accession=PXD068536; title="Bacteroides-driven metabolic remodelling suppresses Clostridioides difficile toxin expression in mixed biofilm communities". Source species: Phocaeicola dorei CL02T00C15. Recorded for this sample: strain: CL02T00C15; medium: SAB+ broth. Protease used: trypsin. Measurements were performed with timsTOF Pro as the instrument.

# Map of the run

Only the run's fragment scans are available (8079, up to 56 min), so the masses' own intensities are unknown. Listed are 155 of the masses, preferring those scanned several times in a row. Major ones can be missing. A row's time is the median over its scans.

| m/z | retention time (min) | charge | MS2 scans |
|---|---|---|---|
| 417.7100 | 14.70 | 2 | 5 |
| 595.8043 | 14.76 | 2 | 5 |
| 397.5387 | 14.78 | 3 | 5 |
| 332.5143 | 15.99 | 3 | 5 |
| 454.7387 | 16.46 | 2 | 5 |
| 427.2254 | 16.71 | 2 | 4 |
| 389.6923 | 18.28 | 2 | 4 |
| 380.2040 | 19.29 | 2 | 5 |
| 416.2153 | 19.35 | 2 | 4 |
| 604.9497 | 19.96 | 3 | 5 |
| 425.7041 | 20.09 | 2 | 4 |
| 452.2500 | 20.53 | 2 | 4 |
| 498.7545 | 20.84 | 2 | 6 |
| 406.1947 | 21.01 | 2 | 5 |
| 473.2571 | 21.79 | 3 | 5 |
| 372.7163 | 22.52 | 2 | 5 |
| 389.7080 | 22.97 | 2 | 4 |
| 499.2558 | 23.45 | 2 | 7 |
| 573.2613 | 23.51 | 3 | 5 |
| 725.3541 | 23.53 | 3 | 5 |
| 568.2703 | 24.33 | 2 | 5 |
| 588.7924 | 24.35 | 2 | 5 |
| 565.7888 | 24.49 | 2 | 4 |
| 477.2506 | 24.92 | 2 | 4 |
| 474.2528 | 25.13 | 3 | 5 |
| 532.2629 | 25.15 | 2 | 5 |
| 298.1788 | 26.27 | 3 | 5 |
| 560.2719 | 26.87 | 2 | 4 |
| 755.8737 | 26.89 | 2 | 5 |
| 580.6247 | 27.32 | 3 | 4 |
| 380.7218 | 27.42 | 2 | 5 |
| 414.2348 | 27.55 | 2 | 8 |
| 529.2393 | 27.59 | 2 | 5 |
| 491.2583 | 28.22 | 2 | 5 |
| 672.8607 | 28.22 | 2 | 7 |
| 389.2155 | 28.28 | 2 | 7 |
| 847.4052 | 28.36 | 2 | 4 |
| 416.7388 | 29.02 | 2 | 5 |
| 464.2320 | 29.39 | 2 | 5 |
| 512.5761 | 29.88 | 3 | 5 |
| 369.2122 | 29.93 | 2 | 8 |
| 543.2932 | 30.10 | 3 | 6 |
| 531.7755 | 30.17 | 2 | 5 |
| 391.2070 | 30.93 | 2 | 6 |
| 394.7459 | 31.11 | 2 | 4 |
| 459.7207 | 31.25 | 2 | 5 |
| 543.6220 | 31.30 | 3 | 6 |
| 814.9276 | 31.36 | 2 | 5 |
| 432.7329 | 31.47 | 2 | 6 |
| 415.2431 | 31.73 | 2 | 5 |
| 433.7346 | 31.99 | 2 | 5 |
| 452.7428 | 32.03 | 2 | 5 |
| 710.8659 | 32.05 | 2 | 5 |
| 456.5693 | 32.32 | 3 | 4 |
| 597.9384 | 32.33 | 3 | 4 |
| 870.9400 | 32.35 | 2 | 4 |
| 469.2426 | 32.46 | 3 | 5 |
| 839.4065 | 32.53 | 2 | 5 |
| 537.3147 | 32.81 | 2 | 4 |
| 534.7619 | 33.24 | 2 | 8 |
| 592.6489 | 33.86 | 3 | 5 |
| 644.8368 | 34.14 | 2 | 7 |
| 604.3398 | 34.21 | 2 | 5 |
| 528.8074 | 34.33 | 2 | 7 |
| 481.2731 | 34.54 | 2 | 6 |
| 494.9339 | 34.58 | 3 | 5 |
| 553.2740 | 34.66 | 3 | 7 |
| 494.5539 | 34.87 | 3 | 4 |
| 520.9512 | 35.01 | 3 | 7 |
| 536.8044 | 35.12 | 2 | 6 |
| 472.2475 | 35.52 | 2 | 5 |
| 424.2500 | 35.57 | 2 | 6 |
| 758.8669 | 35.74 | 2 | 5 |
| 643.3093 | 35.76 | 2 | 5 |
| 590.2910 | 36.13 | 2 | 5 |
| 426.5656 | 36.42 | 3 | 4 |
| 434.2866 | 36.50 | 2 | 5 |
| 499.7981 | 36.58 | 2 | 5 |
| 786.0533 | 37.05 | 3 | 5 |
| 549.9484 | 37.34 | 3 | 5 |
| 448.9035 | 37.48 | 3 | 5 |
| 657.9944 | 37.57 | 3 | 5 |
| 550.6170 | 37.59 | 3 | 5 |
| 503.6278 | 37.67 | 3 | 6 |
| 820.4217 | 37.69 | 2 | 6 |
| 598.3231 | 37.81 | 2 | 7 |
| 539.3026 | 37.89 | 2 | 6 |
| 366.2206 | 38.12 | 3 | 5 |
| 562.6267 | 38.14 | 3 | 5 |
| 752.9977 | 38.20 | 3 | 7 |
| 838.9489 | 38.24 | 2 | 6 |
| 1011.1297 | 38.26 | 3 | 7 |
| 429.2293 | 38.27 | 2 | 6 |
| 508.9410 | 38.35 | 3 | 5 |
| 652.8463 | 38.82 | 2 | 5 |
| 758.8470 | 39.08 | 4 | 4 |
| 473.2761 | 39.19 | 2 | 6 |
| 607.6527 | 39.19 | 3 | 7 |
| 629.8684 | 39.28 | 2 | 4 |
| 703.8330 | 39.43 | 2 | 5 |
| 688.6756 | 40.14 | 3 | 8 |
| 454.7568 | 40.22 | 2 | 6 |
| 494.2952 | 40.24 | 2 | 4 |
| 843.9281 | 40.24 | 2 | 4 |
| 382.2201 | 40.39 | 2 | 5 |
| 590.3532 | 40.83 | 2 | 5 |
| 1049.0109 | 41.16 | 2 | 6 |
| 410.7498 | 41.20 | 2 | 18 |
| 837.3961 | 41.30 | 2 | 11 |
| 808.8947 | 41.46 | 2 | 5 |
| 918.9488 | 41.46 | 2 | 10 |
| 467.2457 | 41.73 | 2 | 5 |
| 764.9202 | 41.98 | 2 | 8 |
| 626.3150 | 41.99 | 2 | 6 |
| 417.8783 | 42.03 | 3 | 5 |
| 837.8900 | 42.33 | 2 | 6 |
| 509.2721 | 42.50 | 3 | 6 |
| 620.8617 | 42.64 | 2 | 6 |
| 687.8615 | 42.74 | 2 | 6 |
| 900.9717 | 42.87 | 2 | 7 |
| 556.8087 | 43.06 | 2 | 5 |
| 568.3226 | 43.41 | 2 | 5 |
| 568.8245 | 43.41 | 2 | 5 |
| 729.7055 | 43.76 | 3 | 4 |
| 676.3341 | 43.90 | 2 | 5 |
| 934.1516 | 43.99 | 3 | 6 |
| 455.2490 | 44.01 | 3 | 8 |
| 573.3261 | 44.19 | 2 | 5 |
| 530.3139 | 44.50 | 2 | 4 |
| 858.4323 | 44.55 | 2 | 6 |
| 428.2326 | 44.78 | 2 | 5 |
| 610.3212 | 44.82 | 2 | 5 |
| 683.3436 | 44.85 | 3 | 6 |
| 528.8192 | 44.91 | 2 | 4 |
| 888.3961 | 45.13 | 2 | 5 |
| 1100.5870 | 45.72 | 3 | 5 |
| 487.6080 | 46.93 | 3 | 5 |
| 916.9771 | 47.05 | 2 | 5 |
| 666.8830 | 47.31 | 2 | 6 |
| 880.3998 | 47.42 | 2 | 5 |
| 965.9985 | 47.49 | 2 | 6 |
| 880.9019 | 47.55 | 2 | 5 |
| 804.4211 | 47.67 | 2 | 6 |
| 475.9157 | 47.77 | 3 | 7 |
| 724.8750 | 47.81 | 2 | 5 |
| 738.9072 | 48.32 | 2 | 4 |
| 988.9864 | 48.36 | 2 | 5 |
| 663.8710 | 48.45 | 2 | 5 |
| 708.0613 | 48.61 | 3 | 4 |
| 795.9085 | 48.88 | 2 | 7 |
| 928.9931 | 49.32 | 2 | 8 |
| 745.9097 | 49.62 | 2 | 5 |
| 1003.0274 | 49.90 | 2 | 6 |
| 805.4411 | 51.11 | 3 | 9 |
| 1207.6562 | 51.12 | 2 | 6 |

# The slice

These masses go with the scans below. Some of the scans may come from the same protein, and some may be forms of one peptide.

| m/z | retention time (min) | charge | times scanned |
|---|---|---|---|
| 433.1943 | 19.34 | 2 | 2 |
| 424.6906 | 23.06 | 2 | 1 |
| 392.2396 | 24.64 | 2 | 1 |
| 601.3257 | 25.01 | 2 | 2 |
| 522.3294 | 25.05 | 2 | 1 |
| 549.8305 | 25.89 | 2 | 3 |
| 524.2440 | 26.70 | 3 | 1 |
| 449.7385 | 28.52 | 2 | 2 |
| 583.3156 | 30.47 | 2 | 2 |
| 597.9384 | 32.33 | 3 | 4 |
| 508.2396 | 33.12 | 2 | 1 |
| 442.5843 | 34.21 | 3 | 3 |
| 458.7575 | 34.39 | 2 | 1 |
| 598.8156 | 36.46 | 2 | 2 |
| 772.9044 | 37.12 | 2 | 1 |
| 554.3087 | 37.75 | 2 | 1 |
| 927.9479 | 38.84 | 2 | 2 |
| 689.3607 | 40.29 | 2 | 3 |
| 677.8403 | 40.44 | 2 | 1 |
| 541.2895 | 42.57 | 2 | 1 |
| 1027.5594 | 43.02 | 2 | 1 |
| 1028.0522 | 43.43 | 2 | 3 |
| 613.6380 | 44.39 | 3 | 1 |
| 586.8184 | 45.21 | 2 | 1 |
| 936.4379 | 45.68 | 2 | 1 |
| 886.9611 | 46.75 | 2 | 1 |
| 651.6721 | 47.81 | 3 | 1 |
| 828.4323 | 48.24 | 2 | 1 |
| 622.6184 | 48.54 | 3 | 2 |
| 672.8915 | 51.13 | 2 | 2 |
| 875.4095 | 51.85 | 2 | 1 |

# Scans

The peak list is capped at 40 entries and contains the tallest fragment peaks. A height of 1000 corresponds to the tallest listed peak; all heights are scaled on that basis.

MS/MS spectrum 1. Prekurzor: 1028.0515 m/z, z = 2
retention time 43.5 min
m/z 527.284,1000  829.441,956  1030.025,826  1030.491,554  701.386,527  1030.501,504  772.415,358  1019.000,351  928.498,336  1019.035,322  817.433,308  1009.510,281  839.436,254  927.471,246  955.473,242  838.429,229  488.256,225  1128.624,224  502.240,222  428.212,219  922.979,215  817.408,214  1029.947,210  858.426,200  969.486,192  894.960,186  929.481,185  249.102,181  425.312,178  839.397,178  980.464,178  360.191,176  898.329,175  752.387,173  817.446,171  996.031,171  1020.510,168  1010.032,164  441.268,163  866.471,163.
Interpreted peaks: 829.441 y9, 701.386 y7, 772.415 y8, 928.498 y10, 1019.035 prec-18^2, 1009.510 b10-17, 927.471 b9, 1128.624 y12, 425.312 b4, 752.387 b7-17, 441.268 int. LLVD
Interpretation: VLLVDNN[+0.9840]GTVTVGAPTVEGAK (confidence 70%); alternatively VLLVDN[+0.9840]NGTVTVGAPTVEGAK (confidence 10%)
The fragments leave the site open.
Source protein: Large ribosomal subunit protein bL21 (rplU, A0A076JB67), if the peptide is right

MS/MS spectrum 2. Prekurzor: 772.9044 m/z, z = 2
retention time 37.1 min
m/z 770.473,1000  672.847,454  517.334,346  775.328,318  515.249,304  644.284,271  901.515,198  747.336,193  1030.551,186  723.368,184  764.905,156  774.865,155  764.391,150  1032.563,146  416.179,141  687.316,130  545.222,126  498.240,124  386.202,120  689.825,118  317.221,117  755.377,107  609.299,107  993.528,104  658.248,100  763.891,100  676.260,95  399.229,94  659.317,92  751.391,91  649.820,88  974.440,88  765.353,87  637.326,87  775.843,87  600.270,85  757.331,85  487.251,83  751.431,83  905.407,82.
Interpreted peaks: 770.473 y8, 672.847 y14^2, 517.334 y5, 775.328 b8, 515.249 b6, 644.284 b7, 901.515 y9, 747.336 a8, 1030.551 y10, 723.368 y15^2, 764.391 prec-17^2, 386.202 b5, 317.221 y3, 763.891 prec-18^2, 637.326 y13^2, 757.331 b8-18, 487.251 a6
Interpretation: VTAGGEEMPGVTVAVK (confidence 99%)
Source protein: TonB-dependent receptor (FSA04_02240, A0A5C6LFJ8)

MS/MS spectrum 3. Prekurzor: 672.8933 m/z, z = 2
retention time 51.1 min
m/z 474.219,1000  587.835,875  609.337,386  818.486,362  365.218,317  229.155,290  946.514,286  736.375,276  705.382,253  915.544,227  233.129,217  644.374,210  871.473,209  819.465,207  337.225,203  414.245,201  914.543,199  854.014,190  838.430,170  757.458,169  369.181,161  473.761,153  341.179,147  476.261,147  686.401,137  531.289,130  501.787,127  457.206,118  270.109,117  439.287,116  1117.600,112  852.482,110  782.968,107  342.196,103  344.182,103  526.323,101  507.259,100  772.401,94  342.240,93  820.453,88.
Interpreted peaks: none
Interpretation: no reliable match

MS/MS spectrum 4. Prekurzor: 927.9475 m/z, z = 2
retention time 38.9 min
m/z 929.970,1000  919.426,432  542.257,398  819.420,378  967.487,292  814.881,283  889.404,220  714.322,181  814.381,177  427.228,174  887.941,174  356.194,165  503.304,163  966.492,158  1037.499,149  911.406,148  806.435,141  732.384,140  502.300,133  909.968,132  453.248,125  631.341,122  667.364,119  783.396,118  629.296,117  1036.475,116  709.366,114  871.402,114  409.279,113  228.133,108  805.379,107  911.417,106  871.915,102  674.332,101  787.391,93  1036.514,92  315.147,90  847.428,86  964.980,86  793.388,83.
Interpreted peaks: 919.426 prec-17^2, 542.257 b5, 819.420 y7, 814.881 y14^2 M+1, 889.404 b8, 814.381 y14^2, 427.228 b4, 356.194 b3, 966.492 y8, 732.384 y6, 502.300 y4, 631.341 y5, 629.296 b6, 1036.475 b9, 871.402 y15^2, 228.133 b2, 805.379 y14-18^2
Interpretation: LNQADSM[+15.9949]IFSTENQLK (confidence 99%)
Source protein: Chaperone protein DnaK (dnaK, A0A076IPJ1)

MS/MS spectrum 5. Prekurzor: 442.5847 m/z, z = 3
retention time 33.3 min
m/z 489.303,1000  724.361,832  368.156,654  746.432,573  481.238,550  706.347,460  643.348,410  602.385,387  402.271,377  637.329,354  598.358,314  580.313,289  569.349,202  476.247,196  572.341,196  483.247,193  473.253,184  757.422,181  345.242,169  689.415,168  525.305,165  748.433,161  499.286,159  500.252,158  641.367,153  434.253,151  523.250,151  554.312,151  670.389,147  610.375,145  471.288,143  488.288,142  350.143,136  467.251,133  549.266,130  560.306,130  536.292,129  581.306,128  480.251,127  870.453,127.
Interpreted peaks: 489.303 y5, 724.361 b7, 368.156 b3, 746.432 y8, 481.238 b4, 706.347 b7-18, 602.385 y6, 402.271 y4, 637.329 b6, 580.313 b5, 689.415 y7, 471.288 y5-18, 350.143 b3-18
Interpretation: TEHIVGSISGVVK (confidence 99%)
Source protein: Uncharacterized protein (F2Y61_24785, A0A5M5ZM84)

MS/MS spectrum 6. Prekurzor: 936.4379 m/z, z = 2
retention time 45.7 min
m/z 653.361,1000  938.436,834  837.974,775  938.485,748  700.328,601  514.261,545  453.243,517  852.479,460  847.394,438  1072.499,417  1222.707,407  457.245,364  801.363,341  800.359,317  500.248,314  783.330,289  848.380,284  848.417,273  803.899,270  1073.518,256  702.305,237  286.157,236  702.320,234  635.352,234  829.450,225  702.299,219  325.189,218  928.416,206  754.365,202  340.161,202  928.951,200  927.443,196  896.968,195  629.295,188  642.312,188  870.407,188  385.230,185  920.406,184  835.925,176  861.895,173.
Interpreted peaks: 700.328 y7, 514.261 y5, 847.394 y8, 1072.499 y10, 457.245 y4, 800.359 b7, 500.248 b4, 783.330 b7-17, 286.157 b2, 325.189 int. PNL, 340.161 int. NPQ, 927.443 prec-18^2, 629.295 b5, 385.230 b3
Interpretation: VWVDEGNPQFGEGPNLN (confidence 99%)
Source protein: SusD/RagB family nutrient-binding outer membrane lipoprotein (E1J06_18920, A0A4R4HEP0)

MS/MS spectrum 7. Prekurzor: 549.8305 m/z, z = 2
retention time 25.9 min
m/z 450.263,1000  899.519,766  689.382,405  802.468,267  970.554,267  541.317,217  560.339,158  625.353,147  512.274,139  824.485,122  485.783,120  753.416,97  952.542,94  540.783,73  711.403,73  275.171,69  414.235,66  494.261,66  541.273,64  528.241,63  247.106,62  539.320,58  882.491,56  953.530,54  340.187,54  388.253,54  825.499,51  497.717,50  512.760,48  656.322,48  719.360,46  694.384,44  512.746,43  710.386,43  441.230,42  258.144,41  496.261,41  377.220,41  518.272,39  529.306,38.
Interpreted peaks: 450.263 y8^2, 899.519 y8, 689.382 y6, 802.468 y7, 970.554 y9, 541.317 prec-17^2, 560.339 y5, 625.353 int. PIETAL, 512.274 int. PIETA, 824.485 b8, 485.783 y9^2, 952.542 b9, 711.403 b7, 275.171 y2, 414.235 int. TALQ, 539.320 b5, 882.491 y8-17, 953.530 y9-17, 340.187 int. PIE, 388.253 y3, 694.384 b7-17, 441.230 int. PIET, 258.144 y2-17
Interpretation: KAPIETALQK (confidence 99%)
Source protein: Chaperone protein DnaK (dnaK, A0A076IPJ1)

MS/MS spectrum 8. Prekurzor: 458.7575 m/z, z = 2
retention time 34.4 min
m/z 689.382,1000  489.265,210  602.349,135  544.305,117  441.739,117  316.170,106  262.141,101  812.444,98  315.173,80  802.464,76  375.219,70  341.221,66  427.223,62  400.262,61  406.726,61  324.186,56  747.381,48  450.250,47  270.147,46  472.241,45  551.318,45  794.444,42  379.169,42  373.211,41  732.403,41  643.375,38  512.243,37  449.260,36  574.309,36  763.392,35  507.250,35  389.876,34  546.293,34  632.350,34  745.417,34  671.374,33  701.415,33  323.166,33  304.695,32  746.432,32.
Interpreted peaks: 689.382 y6, 489.265 y4, 602.349 y5, 262.141 y2, 802.464 y7, 375.219 y3, 450.250 prec-17^2, 472.241 y4-17, 671.374 y6-18
Interpretation: NISLNIDK (confidence 99%)
Source protein: Glucose-6-phosphate isomerase (pgi, A0AA37KKW3)

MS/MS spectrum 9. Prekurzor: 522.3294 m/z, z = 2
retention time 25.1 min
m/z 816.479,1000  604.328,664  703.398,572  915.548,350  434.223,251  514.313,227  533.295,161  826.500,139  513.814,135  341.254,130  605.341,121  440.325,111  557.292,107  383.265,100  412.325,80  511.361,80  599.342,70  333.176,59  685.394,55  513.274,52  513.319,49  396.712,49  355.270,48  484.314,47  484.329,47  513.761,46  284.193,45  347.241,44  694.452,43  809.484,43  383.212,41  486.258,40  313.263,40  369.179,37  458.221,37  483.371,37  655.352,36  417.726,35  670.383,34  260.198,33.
Interpreted peaks: 816.479 y8, 604.328 y6, 703.398 y7, 915.548 y9, 434.223 y4, 533.295 y5, 826.500 b8, 513.814 prec-17^2, 341.254 b3, 440.325 b4, 383.265 int. VIVA, 412.325 a4, 511.361 b5, 333.176 y3, 513.319 prec-18^2, 694.452 b7-17, 313.263 a3
Interpretation: KVIVAVTDAK (confidence 99%)
Source protein: Glucose-6-phosphate isomerase (pgi, A0AA37KKW3)

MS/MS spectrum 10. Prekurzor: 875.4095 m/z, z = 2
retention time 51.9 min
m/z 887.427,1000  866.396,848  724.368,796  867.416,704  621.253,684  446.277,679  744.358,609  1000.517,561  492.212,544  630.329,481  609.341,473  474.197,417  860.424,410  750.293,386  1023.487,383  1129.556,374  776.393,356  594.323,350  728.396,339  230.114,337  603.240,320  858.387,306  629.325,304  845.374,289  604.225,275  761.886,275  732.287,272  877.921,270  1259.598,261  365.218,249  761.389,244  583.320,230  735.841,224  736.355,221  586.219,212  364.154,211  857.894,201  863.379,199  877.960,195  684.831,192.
Interpreted peaks: 887.427 y6, 866.396 prec-18^2, 724.368 y5, 621.253 b5, 446.277 y3, 744.358 y11^2, 1000.517 y7, 492.212 b4, 609.341 y4, 474.197 b4-18, 750.293 b6, 1129.556 y8, 230.114 int. TQ, 603.240 b5-18, 845.374 b7-18, 604.225 b5-17, 732.287 b6-18, 735.841 y11-17^2, 364.154 b3, 863.379 b7, 684.831 y10-18^2
Interpretation: FDTQEELYDYWLK (confidence 99%)
Source protein: SusD/RagB family nutrient-binding outer membrane lipoprotein (E1J06_18920, A0A4R4HEP0)

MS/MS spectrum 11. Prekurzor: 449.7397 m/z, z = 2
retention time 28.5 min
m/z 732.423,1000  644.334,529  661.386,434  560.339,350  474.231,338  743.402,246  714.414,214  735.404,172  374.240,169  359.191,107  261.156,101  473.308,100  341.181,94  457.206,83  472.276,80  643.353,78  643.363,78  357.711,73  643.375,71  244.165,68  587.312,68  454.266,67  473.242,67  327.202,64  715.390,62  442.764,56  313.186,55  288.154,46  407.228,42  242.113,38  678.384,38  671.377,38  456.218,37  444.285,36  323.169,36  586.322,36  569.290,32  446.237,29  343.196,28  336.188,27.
Interpreted peaks: 474.231 b5-18, 735.404 y7, 244.165 y2, 407.228 y3, 678.384 y6
Interpretation: YGGTLYPK (confidence 90%)
Source protein: SusD/RagB family nutrient-binding outer membrane lipoprotein (E1J06_18920, A0A4R4HEP0)

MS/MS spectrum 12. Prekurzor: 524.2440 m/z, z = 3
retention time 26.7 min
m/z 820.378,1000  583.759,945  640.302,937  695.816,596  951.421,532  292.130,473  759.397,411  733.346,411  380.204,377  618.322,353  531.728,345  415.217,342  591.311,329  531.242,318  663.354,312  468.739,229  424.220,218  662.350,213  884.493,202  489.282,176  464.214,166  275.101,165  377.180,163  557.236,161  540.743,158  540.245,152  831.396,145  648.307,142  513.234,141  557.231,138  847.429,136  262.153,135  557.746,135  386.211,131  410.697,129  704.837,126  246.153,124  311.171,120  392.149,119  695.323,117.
Interpreted peaks: 820.378 y7, 583.759 y10^2, 640.302 y11^2, 695.816 y12-17^2, 951.421 y8, 292.130 b2, 733.346 y6, 618.322 y5, 531.728 y9-17^2, 531.242 y9-18^2, 489.282 y4, 275.101 b2-17, 540.743 y9^2 M+1, 540.245 y9^2, 410.697 y7^2, 246.153 y2, 695.323 y12-18^2
Interpretation: YQISQMSDEDKAR (confidence 99%)
Source protein: SusD/RagB family nutrient-binding outer membrane lipoprotein (E1J06_18920, A0A4R4HEP0)

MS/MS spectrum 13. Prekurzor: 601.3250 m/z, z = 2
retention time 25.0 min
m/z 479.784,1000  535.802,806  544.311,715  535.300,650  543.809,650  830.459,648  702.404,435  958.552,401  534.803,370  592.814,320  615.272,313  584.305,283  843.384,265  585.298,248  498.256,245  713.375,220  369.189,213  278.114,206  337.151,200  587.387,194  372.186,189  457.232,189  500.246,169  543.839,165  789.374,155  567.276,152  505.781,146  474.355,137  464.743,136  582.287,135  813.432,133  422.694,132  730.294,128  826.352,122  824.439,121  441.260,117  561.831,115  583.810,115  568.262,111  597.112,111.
Interpreted peaks: 479.784 y8^2, 535.802 y9-17^2 M+1, 544.311 y9^2 M+1, 535.300 y9-17^2, 543.809 y9^2, 830.459 y7, 702.404 y6, 958.552 y8, 534.803 y9-18^2, 592.814 prec-17^2, 615.272 b5, 843.384 b7, 372.186 b3, 457.232 int. DDII, 500.246 b4, 813.432 y7-17, 730.294 b6, 826.352 b7-17
Interpretation: DQKQDDIIVK (confidence 99%)
Source protein: Biopolymer transporter ExbD (CE91St7_22830, A0A076IW69)

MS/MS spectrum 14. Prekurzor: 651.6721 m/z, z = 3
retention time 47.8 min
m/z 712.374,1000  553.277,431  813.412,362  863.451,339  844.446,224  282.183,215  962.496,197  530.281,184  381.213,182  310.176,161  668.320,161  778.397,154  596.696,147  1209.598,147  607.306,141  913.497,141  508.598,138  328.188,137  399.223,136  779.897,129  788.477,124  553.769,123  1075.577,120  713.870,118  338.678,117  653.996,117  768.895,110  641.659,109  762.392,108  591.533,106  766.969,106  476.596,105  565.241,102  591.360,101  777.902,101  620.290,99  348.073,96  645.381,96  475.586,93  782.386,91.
Interpreted peaks: 712.374 y13^2, 813.412 y15^2, 381.213 b4-18, 310.176 b3-18, 607.306 y11^2, 328.188 b3, 399.223 b4, 768.895 y14-18^2
Interpretation: EVVAMPIMTHPGIEMIGK (confidence 90%)
Source protein: Methylcobamide--CoM methyltransferase (DWW04_14605, A0A412Z2Z4)

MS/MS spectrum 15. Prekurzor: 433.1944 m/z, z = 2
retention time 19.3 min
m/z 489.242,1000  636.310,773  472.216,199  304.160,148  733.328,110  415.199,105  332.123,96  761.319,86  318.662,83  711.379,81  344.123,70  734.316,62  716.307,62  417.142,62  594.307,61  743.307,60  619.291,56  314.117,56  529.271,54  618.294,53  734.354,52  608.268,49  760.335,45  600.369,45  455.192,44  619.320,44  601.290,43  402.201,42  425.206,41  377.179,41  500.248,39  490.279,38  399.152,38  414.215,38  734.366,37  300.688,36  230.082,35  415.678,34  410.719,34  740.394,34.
Interpreted peaks: 489.242 y4, 636.310 y5, 472.216 y4-17, 304.160 y2, 733.328 y6-17, 415.199 y3-17, 318.662 y5^2, 417.142 b4-17, 619.291 y5-17, 618.294 y5-18, 414.215 y3-18, 230.082 b2
Interpretation: DNFGQER (confidence 80%)
Source protein: TraQ conjugal transfer family protein (QNN11_07985, A0AA95HNC0), if the peptide is right

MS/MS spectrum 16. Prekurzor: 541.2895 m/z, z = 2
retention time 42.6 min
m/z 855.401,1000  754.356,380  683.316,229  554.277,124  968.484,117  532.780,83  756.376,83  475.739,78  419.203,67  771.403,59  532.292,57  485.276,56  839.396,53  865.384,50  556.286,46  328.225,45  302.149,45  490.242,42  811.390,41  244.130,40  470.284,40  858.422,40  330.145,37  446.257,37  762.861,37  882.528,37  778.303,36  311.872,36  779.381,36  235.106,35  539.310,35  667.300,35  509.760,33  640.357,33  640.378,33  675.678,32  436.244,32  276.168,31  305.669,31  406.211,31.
Interpreted peaks: 855.401 y7, 754.356 y6, 683.316 y5, 554.277 y4, 968.484 y8, 532.780 prec-17^2, 475.739 y8-18^2, 419.203 y7-18^2, 532.292 prec-18^2, 328.225 b3, 276.168 y2, 406.211 y3-17
Interpretation: ILTAEMFTR (confidence 99%)
Source protein: Phosphatase (CE91St7_31910, A0A076J8V9)

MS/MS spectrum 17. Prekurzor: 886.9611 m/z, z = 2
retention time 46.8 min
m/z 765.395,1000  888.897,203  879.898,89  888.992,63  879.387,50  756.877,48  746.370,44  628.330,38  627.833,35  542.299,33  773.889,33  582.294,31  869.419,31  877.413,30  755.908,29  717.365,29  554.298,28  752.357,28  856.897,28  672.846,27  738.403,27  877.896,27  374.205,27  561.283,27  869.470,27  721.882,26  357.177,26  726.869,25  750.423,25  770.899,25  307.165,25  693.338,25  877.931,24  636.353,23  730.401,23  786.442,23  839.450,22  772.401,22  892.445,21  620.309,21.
Interpreted peaks: none
Interpretation: no peptide assigned

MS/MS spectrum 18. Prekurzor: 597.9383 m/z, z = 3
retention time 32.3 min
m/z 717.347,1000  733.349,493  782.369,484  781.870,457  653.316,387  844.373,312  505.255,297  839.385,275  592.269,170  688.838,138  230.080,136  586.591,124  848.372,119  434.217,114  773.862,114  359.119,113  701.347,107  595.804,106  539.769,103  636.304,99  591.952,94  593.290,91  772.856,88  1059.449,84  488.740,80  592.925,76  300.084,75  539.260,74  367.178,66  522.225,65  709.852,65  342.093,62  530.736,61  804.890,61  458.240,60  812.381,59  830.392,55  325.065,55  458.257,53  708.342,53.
Interpreted peaks: 717.347 y13^2, 733.349 y6, 782.369 y14^2 M+1, 781.870 y14^2, 653.316 y11^2, 505.255 y4, 839.385 y15^2, 592.269 prec-17^3, 688.838 y12^2, 230.080 b2, 848.372 y7, 434.217 y3, 359.119 b3, 595.804 y10^2, 636.304 y5, 772.856 y14-18^2, 1059.449 b10, 488.740 y8^2, 539.260 y9^2, 367.178 y6^2, 342.093 b3-17, 458.257 int. DLTK, 708.342 y13-18^2
Interpretation: NDEGADLTKDPMAMQR (confidence 99%)
Source protein: Chaperone protein DnaK (dnaK, A0A076IPJ1)

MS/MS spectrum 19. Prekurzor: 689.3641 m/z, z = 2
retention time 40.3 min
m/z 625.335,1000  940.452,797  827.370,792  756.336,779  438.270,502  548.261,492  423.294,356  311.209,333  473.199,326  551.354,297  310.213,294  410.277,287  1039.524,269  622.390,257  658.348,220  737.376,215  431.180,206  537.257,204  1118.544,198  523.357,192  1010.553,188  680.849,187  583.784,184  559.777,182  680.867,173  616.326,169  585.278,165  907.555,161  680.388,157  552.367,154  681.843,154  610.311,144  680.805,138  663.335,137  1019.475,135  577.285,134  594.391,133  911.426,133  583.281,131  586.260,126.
Interpreted peaks: 625.335 y13^2, 940.452 y10, 827.370 y9, 756.336 y8, 438.270 b5, 423.294 int. PIVI, 551.354 b6, 310.213 int. PIV, 410.277 a5, 1039.524 y11, 622.390 b7, 523.357 a6, 680.849 prec-17^2, 616.326 y13-18^2
Interpretation: GAPIVIAGGYGMGSK (confidence 90%)
Source protein: Electron transfer flavoprotein subunit alpha/FixB family protein (F2Y51_22165, A0A4Q5HL30)

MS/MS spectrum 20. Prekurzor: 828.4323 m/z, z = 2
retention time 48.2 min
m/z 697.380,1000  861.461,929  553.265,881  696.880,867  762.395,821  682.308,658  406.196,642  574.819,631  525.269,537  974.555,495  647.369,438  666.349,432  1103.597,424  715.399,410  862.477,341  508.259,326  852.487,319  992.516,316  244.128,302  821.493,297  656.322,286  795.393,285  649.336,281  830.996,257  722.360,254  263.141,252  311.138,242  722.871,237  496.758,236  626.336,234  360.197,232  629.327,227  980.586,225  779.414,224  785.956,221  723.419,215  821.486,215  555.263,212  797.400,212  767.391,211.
Interpreted peaks: 861.461 y8, 553.265 b4, 762.395 y7, 682.308 b5, 406.196 b3, 525.269 a4, 974.555 y9, 647.369 y6, 1103.597 y10, 795.393 b6, 767.391 a6
Interpretation: LEYFEIVDGTTLQK (confidence 90%)
Source protein: Pantothenate synthetase (panC, A0AAE4LQM5)

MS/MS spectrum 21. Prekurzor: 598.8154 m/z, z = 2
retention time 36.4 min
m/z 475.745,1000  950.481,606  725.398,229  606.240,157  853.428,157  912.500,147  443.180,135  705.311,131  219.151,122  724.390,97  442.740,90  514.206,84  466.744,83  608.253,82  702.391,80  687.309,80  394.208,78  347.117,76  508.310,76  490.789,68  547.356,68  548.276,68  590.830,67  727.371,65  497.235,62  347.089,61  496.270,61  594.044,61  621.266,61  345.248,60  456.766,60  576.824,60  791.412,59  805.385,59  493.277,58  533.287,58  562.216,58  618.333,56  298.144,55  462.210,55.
Interpreted peaks: 475.745 y8^2, 950.481 y8, 606.240 int. PETDY, 853.428 y7, 705.311 int. PETDYV, 219.151 a2, 724.390 y6, 466.744 y8-18^2, 508.310 y4, 345.248 y3
Interpretation: FVPETDYVVK (confidence 99%)
Source protein: Electron transfer flavoprotein subunit alpha/FixB family protein (F2Y51_22165, A0A4Q5HL30)

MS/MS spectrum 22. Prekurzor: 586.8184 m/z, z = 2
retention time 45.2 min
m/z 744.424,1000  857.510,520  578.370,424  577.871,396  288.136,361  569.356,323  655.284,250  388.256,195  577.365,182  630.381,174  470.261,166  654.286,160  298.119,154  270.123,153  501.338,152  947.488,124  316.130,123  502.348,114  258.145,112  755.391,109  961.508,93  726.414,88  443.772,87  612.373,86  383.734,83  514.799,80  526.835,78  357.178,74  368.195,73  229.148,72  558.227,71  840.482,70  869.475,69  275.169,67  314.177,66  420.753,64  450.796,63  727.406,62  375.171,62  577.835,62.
Interpreted peaks: 744.424 y6, 857.510 y7, 288.136 a2, 388.256 y3, 630.381 y5, 470.261 int. INEI, 654.286 b5-18, 298.119 b2-18, 501.338 y4, 316.130 b2, 258.145 y2-17, 726.414 y6-18, 612.373 y5-18, 357.178 int. INE, 840.482 y7-17, 275.169 y2, 727.406 y6-17
Interpretation: EWINEIIQK (confidence 99%)
Source protein: Methylcobamide--CoM methyltransferase (DWW04_14605, A0A412Z2Z4)

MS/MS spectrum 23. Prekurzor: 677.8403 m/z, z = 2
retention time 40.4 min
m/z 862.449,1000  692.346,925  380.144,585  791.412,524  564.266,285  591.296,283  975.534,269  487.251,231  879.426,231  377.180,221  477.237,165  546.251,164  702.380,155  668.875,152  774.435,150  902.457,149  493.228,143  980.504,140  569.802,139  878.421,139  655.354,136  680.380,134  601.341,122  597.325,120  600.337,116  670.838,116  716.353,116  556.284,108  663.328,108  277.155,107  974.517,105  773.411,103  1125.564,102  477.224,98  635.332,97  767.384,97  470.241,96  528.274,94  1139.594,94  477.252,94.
Interpreted peaks: 862.449 y8, 692.346 y6, 380.144 b3, 791.412 y7, 564.266 b5, 591.296 y5, 975.534 y9, 546.251 b5-18, 493.228 b4, 569.802 y10^2, 663.328 b6, 277.155 int. YL
Interpretation: TDYLAVTSEDLK (confidence 99%)
Source protein: PL29 family lyase N-terminal domain-containing protein (F2Y51_09990, A0A413GMM1)

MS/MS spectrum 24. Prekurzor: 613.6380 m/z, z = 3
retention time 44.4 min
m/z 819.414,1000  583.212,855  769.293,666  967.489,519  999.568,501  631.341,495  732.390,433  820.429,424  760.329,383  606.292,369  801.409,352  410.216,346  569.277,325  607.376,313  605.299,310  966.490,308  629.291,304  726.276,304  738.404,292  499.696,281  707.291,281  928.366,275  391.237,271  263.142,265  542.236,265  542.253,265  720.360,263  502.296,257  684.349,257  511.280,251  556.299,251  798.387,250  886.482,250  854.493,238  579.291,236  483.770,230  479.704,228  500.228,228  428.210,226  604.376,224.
Relative to scan 4, this peptide measures about 15.99 Da lighter. Shared peaks include that scan's b5, b6, y4, y5, y6, y7 and y8.
Interpreted peaks: 819.414 y7, 631.341 y5, 732.390 y6, 760.329 b7, 801.409 y7-18, 410.216 y7^2, 966.490 y8, 629.291 b6, 542.253 b5, 502.296 y4
Interpretation: LNQADSMIFSTENQLK (confidence 99%)
Source protein: Chaperone protein DnaK (dnaK, A0A076IPJ1)

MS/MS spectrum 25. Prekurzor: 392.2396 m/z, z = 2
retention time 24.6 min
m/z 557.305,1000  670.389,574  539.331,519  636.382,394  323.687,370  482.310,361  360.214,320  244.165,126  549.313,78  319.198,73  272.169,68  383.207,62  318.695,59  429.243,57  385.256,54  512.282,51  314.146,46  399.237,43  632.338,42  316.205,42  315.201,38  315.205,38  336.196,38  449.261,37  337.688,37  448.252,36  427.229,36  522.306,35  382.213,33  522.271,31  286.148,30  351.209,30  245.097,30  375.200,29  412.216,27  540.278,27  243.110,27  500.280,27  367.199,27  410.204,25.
Interpreted peaks: 557.305 y6, 670.389 y7, 244.165 y2, 429.243 y4, 314.146 int. GANA, 315.201 y3, 522.306 b6-18, 412.216 y4-17, 540.278 y6-17, 243.110 int. GAN, 500.280 y5
Interpretation: LLGANAPK (confidence 99%)
Source protein: SusD/RagB family nutrient-binding outer membrane lipoprotein (E1J06_18920, A0A4R4HEP0)

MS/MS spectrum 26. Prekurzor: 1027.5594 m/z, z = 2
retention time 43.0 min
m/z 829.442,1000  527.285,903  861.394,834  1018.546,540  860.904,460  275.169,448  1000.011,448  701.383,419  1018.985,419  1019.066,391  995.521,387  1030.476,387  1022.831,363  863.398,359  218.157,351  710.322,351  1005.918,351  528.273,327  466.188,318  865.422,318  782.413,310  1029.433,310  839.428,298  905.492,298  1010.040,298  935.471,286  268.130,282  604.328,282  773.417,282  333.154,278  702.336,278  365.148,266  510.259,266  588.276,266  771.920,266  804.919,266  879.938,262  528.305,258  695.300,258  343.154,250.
Interpreted peaks: 829.442 y9, 1018.546 prec-18^2, 275.169 y3, 701.383 y7, 1019.066 prec-17^2, 604.328 y6
Interpretation: VLLVDNNGTVTVGAPTVEGAK (confidence 60%)
Source protein: Large ribosomal subunit protein bL21 (rplU, A0A076JB67), if the peptide is right

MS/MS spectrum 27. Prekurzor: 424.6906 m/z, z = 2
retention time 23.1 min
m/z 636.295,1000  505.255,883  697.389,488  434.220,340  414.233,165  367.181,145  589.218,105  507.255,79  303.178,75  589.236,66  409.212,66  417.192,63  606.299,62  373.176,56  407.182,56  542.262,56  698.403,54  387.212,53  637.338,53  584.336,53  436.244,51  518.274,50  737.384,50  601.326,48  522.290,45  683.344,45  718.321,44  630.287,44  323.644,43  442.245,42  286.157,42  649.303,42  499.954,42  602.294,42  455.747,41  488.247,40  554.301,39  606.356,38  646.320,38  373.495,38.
Against scan 18, this peptide measures about 943.43 Da lighter. Shared peaks include scan 18's y3, y4, y5 and y6^2.
Interpreted peaks: 636.295 y5, 505.255 y4, 434.220 y3, 367.181 y6^2, 303.178 y2, 417.192 y3-17
Interpretation: DPMAMQR (confidence 99%)
Source protein: Chaperone protein DnaK (dnaK, A0A076IPJ1)

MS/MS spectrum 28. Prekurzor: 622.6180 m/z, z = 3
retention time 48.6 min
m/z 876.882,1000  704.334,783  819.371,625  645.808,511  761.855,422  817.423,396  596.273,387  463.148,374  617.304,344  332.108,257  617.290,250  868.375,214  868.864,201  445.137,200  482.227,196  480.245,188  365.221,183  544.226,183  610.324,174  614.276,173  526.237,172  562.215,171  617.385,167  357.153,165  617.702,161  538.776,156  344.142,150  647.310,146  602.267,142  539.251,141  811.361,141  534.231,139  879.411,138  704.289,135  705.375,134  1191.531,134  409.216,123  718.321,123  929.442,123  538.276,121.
Interpreted peaks: 876.882 y15^2, 704.334 y6, 819.371 y14^2, 645.808 y11^2, 761.855 y13^2, 817.423 y7, 596.273 y10^2, 463.148 int. DDTM, 617.304 y5, 332.108 int. DDT, 868.375 y15-17^2, 480.245 y4, 365.221 y3, 344.142 b3, 539.251 y9^2, 1191.531 y10, 409.216 y7^2
Interpretation: IDDTMVNEMLSHDAFK (confidence 99%)
Source protein: SusD/RagB family nutrient-binding outer membrane lipoprotein (E1J06_18920, A0A4R4HEP0)

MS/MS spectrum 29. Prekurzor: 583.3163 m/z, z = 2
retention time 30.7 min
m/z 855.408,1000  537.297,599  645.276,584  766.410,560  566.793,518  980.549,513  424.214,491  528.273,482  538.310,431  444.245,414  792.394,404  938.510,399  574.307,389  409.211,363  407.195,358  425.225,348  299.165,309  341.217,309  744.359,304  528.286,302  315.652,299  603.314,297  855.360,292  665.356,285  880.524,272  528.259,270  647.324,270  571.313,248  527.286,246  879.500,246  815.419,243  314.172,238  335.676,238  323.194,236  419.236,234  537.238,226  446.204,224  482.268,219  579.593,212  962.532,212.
Interpreted peaks: 537.297 y4, 766.410 y6, 980.549 y8, 424.214 y3, 444.245 int. QTLT, 574.307 prec-18^2, 407.195 y3-17, 665.356 y5, 879.500 y7, 482.268 y8-17^2, 962.532 y8-18
Interpretation: GQTLTQIYNK (confidence 99%)
Source protein: Phosphatase (CE91St7_31910, A0A076J8V9)

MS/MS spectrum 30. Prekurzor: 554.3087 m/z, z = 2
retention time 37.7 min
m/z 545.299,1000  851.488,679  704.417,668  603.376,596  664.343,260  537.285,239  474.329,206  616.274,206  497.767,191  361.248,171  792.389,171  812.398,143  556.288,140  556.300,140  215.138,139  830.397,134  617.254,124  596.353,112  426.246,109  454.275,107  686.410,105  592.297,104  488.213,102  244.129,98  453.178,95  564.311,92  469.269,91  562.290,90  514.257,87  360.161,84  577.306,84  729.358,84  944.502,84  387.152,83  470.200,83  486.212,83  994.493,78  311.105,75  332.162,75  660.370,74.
Interpreted peaks: 545.299 prec-18^2, 851.488 y7, 704.417 y6, 603.376 y5, 474.329 y4, 616.274 b5-18, 361.248 y3, 215.138 int. LT, 830.397 b7-18, 617.254 b5-17, 426.246 y7^2, 686.410 y6-18, 488.213 b4-17, 729.358 b6-18
Interpretation: QQFTELTIK (confidence 99%)
Source protein: Large ribosomal subunit protein bL21 (rplU, A0A076JB67)

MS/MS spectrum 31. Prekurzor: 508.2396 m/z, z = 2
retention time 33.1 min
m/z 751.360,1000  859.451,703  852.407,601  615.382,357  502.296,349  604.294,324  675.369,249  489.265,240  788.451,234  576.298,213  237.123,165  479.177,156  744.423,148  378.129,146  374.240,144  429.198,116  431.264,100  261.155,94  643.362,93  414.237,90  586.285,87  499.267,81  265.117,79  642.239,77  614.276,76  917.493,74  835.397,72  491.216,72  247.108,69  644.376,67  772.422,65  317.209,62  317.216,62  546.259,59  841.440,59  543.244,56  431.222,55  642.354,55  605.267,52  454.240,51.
Interpreted peaks: 751.360 y6, 852.407 y7, 604.294 y5, 489.265 y4, 237.123 a2, 479.177 int. TFDD, 378.129 int. FDD, 374.240 y3, 261.155 y2, 586.285 y5-18, 265.117 b2, 642.239 b5, 491.216 int. FDDI, 247.108 b2-18
Interpretation: YTFDDINK (confidence 99%)
Source protein: Uncharacterized protein (FSA04_01995, A0A1Y4PU29)

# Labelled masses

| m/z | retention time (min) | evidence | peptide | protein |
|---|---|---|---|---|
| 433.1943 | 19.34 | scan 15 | DNFGQER (uncertain) | TraQ conjugal transfer family protein (A0AA95HNC0), if the peptide is right |
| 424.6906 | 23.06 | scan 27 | DPMAMQR | dnaK |
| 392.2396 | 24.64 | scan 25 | LLGANAPK | SusD/RagB family nutrient-binding outer membrane lipoprotein (A0A4R4HEP0) |
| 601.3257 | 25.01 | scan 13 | DQKQDDIIVK | Biopolymer transporter ExbD (A0A076IW69) |
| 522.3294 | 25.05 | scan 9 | KVIVAVTDAK | pgi |
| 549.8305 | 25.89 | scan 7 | KAPIETALQK | dnaK |
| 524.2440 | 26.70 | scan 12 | YQISQMSDEDKAR | SusD/RagB family nutrient-binding outer membrane lipoprotein (A0A4R4HEP0) |
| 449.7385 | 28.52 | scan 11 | YGGTLYPK | SusD/RagB family nutrient-binding outer membrane lipoprotein (A0A4R4HEP0) |
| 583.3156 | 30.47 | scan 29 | GQTLTQIYNK | Phosphatase (A0A076J8V9) |
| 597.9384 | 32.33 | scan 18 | NDEGADLTKDPMAMQR | dnaK |
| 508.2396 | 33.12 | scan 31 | YTFDDINK | Uncharacterized protein (A0A1Y4PU29) |
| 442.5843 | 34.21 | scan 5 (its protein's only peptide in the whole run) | TEHIVGSISGVVK | Uncharacterized protein (A0A5M5ZM84) (rests on one peptide) |
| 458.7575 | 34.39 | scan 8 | NISLNIDK | pgi |
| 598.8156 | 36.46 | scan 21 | FVPETDYVVK | Electron transfer flavoprotein subunit alpha/FixB family protein (A0A4Q5HL30) |
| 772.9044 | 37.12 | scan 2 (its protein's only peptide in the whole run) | VTAGGEEMPGVTVAVK | TonB-dependent receptor (A0A5C6LFJ8) (rests on one peptide) |
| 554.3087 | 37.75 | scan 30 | QQFTELTIK | rplU |
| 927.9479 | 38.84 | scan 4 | LNQADSM[+15.9949]IFSTENQLK | dnaK |
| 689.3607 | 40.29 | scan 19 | GAPIVIAGGYGMGSK | Electron transfer flavoprotein subunit alpha/FixB family protein (A0A4Q5HL30) |
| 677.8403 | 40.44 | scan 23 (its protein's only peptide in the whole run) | TDYLAVTSEDLK | PL29 family lyase N-terminal domain-containing protein (A0A413GMM1) (rests on one peptide) |
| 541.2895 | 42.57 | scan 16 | ILTAEMFTR | Phosphatase (A0A076J8V9) |
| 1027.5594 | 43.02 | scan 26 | VLLVDNNGTVTVGAPTVEGAK (uncertain) | rplU, if the peptide is right |
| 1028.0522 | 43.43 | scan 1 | VLLVDNN[+0.9840]GTVTVGAPTVEGAK (uncertain) | rplU, if the peptide is right |
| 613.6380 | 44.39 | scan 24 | LNQADSMIFSTENQLK | dnaK |
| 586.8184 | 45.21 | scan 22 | EWINEIIQK | Methylcobamide--CoM methyltransferase (A0A412Z2Z4) |
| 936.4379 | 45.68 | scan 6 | VWVDEGNPQFGEGPNLN | SusD/RagB family nutrient-binding outer membrane lipoprotein (A0A4R4HEP0) |
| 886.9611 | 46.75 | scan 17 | unknown | - |
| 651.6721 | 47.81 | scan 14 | EVVAMPIMTHPGIEMIGK | Methylcobamide--CoM methyltransferase (A0A412Z2Z4) |
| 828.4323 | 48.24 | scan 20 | LEYFEIVDGTTLQK | panC |
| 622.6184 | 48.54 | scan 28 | IDDTMVNEMLSHDAFK | SusD/RagB family nutrient-binding outer membrane lipoprotein (A0A4R4HEP0) |
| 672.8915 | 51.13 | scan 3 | unknown | - |
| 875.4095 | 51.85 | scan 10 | FDTQEELYDYWLK | SusD/RagB family nutrient-binding outer membrane lipoprotein (A0A4R4HEP0) |

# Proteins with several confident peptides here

- Scans 4, 7, 18, 24 and 27: 4 peptides of Chaperone protein DnaK (dnaK, A0A076IPJ1). These scans cover residues 240-255, 530-545 and 556-565 of its 639 residues.
- Scans 6, 10, 11, 12, 25 and 28: 6 peptides of SusD/RagB family nutrient-binding outer membrane lipoprotein (E1J06_18920, A0A4R4HEP0). These scans cover residues 107-119, 155-175, 433-440, 484-499 and 603-619 of its 619 residues.
- Scans 8 and 9: 2 peptides of Glucose-6-phosphate isomerase (pgi, A0AA37KKW3). These scans cover residues 3-10 and 171-180 of its 447 residues.
- Scans 14 and 22: 2 peptides of Methylcobamide--CoM methyltransferase (DWW04_14605, A0A412Z2Z4). These scans cover residues 8-16 and 18-35 of its 336 residues.
- Scans 16 and 29: 2 peptides of Phosphatase (CE91St7_31910, A0A076J8V9). These scans cover residues 48-57 and 130-138 of its 216 residues.
- Scans 19 and 21: 2 peptides of Electron transfer flavoprotein subunit alpha/FixB family protein (F2Y51_22165, A0A4Q5HL30). These scans cover residues 194-203 and 218-232 of its 339 residues.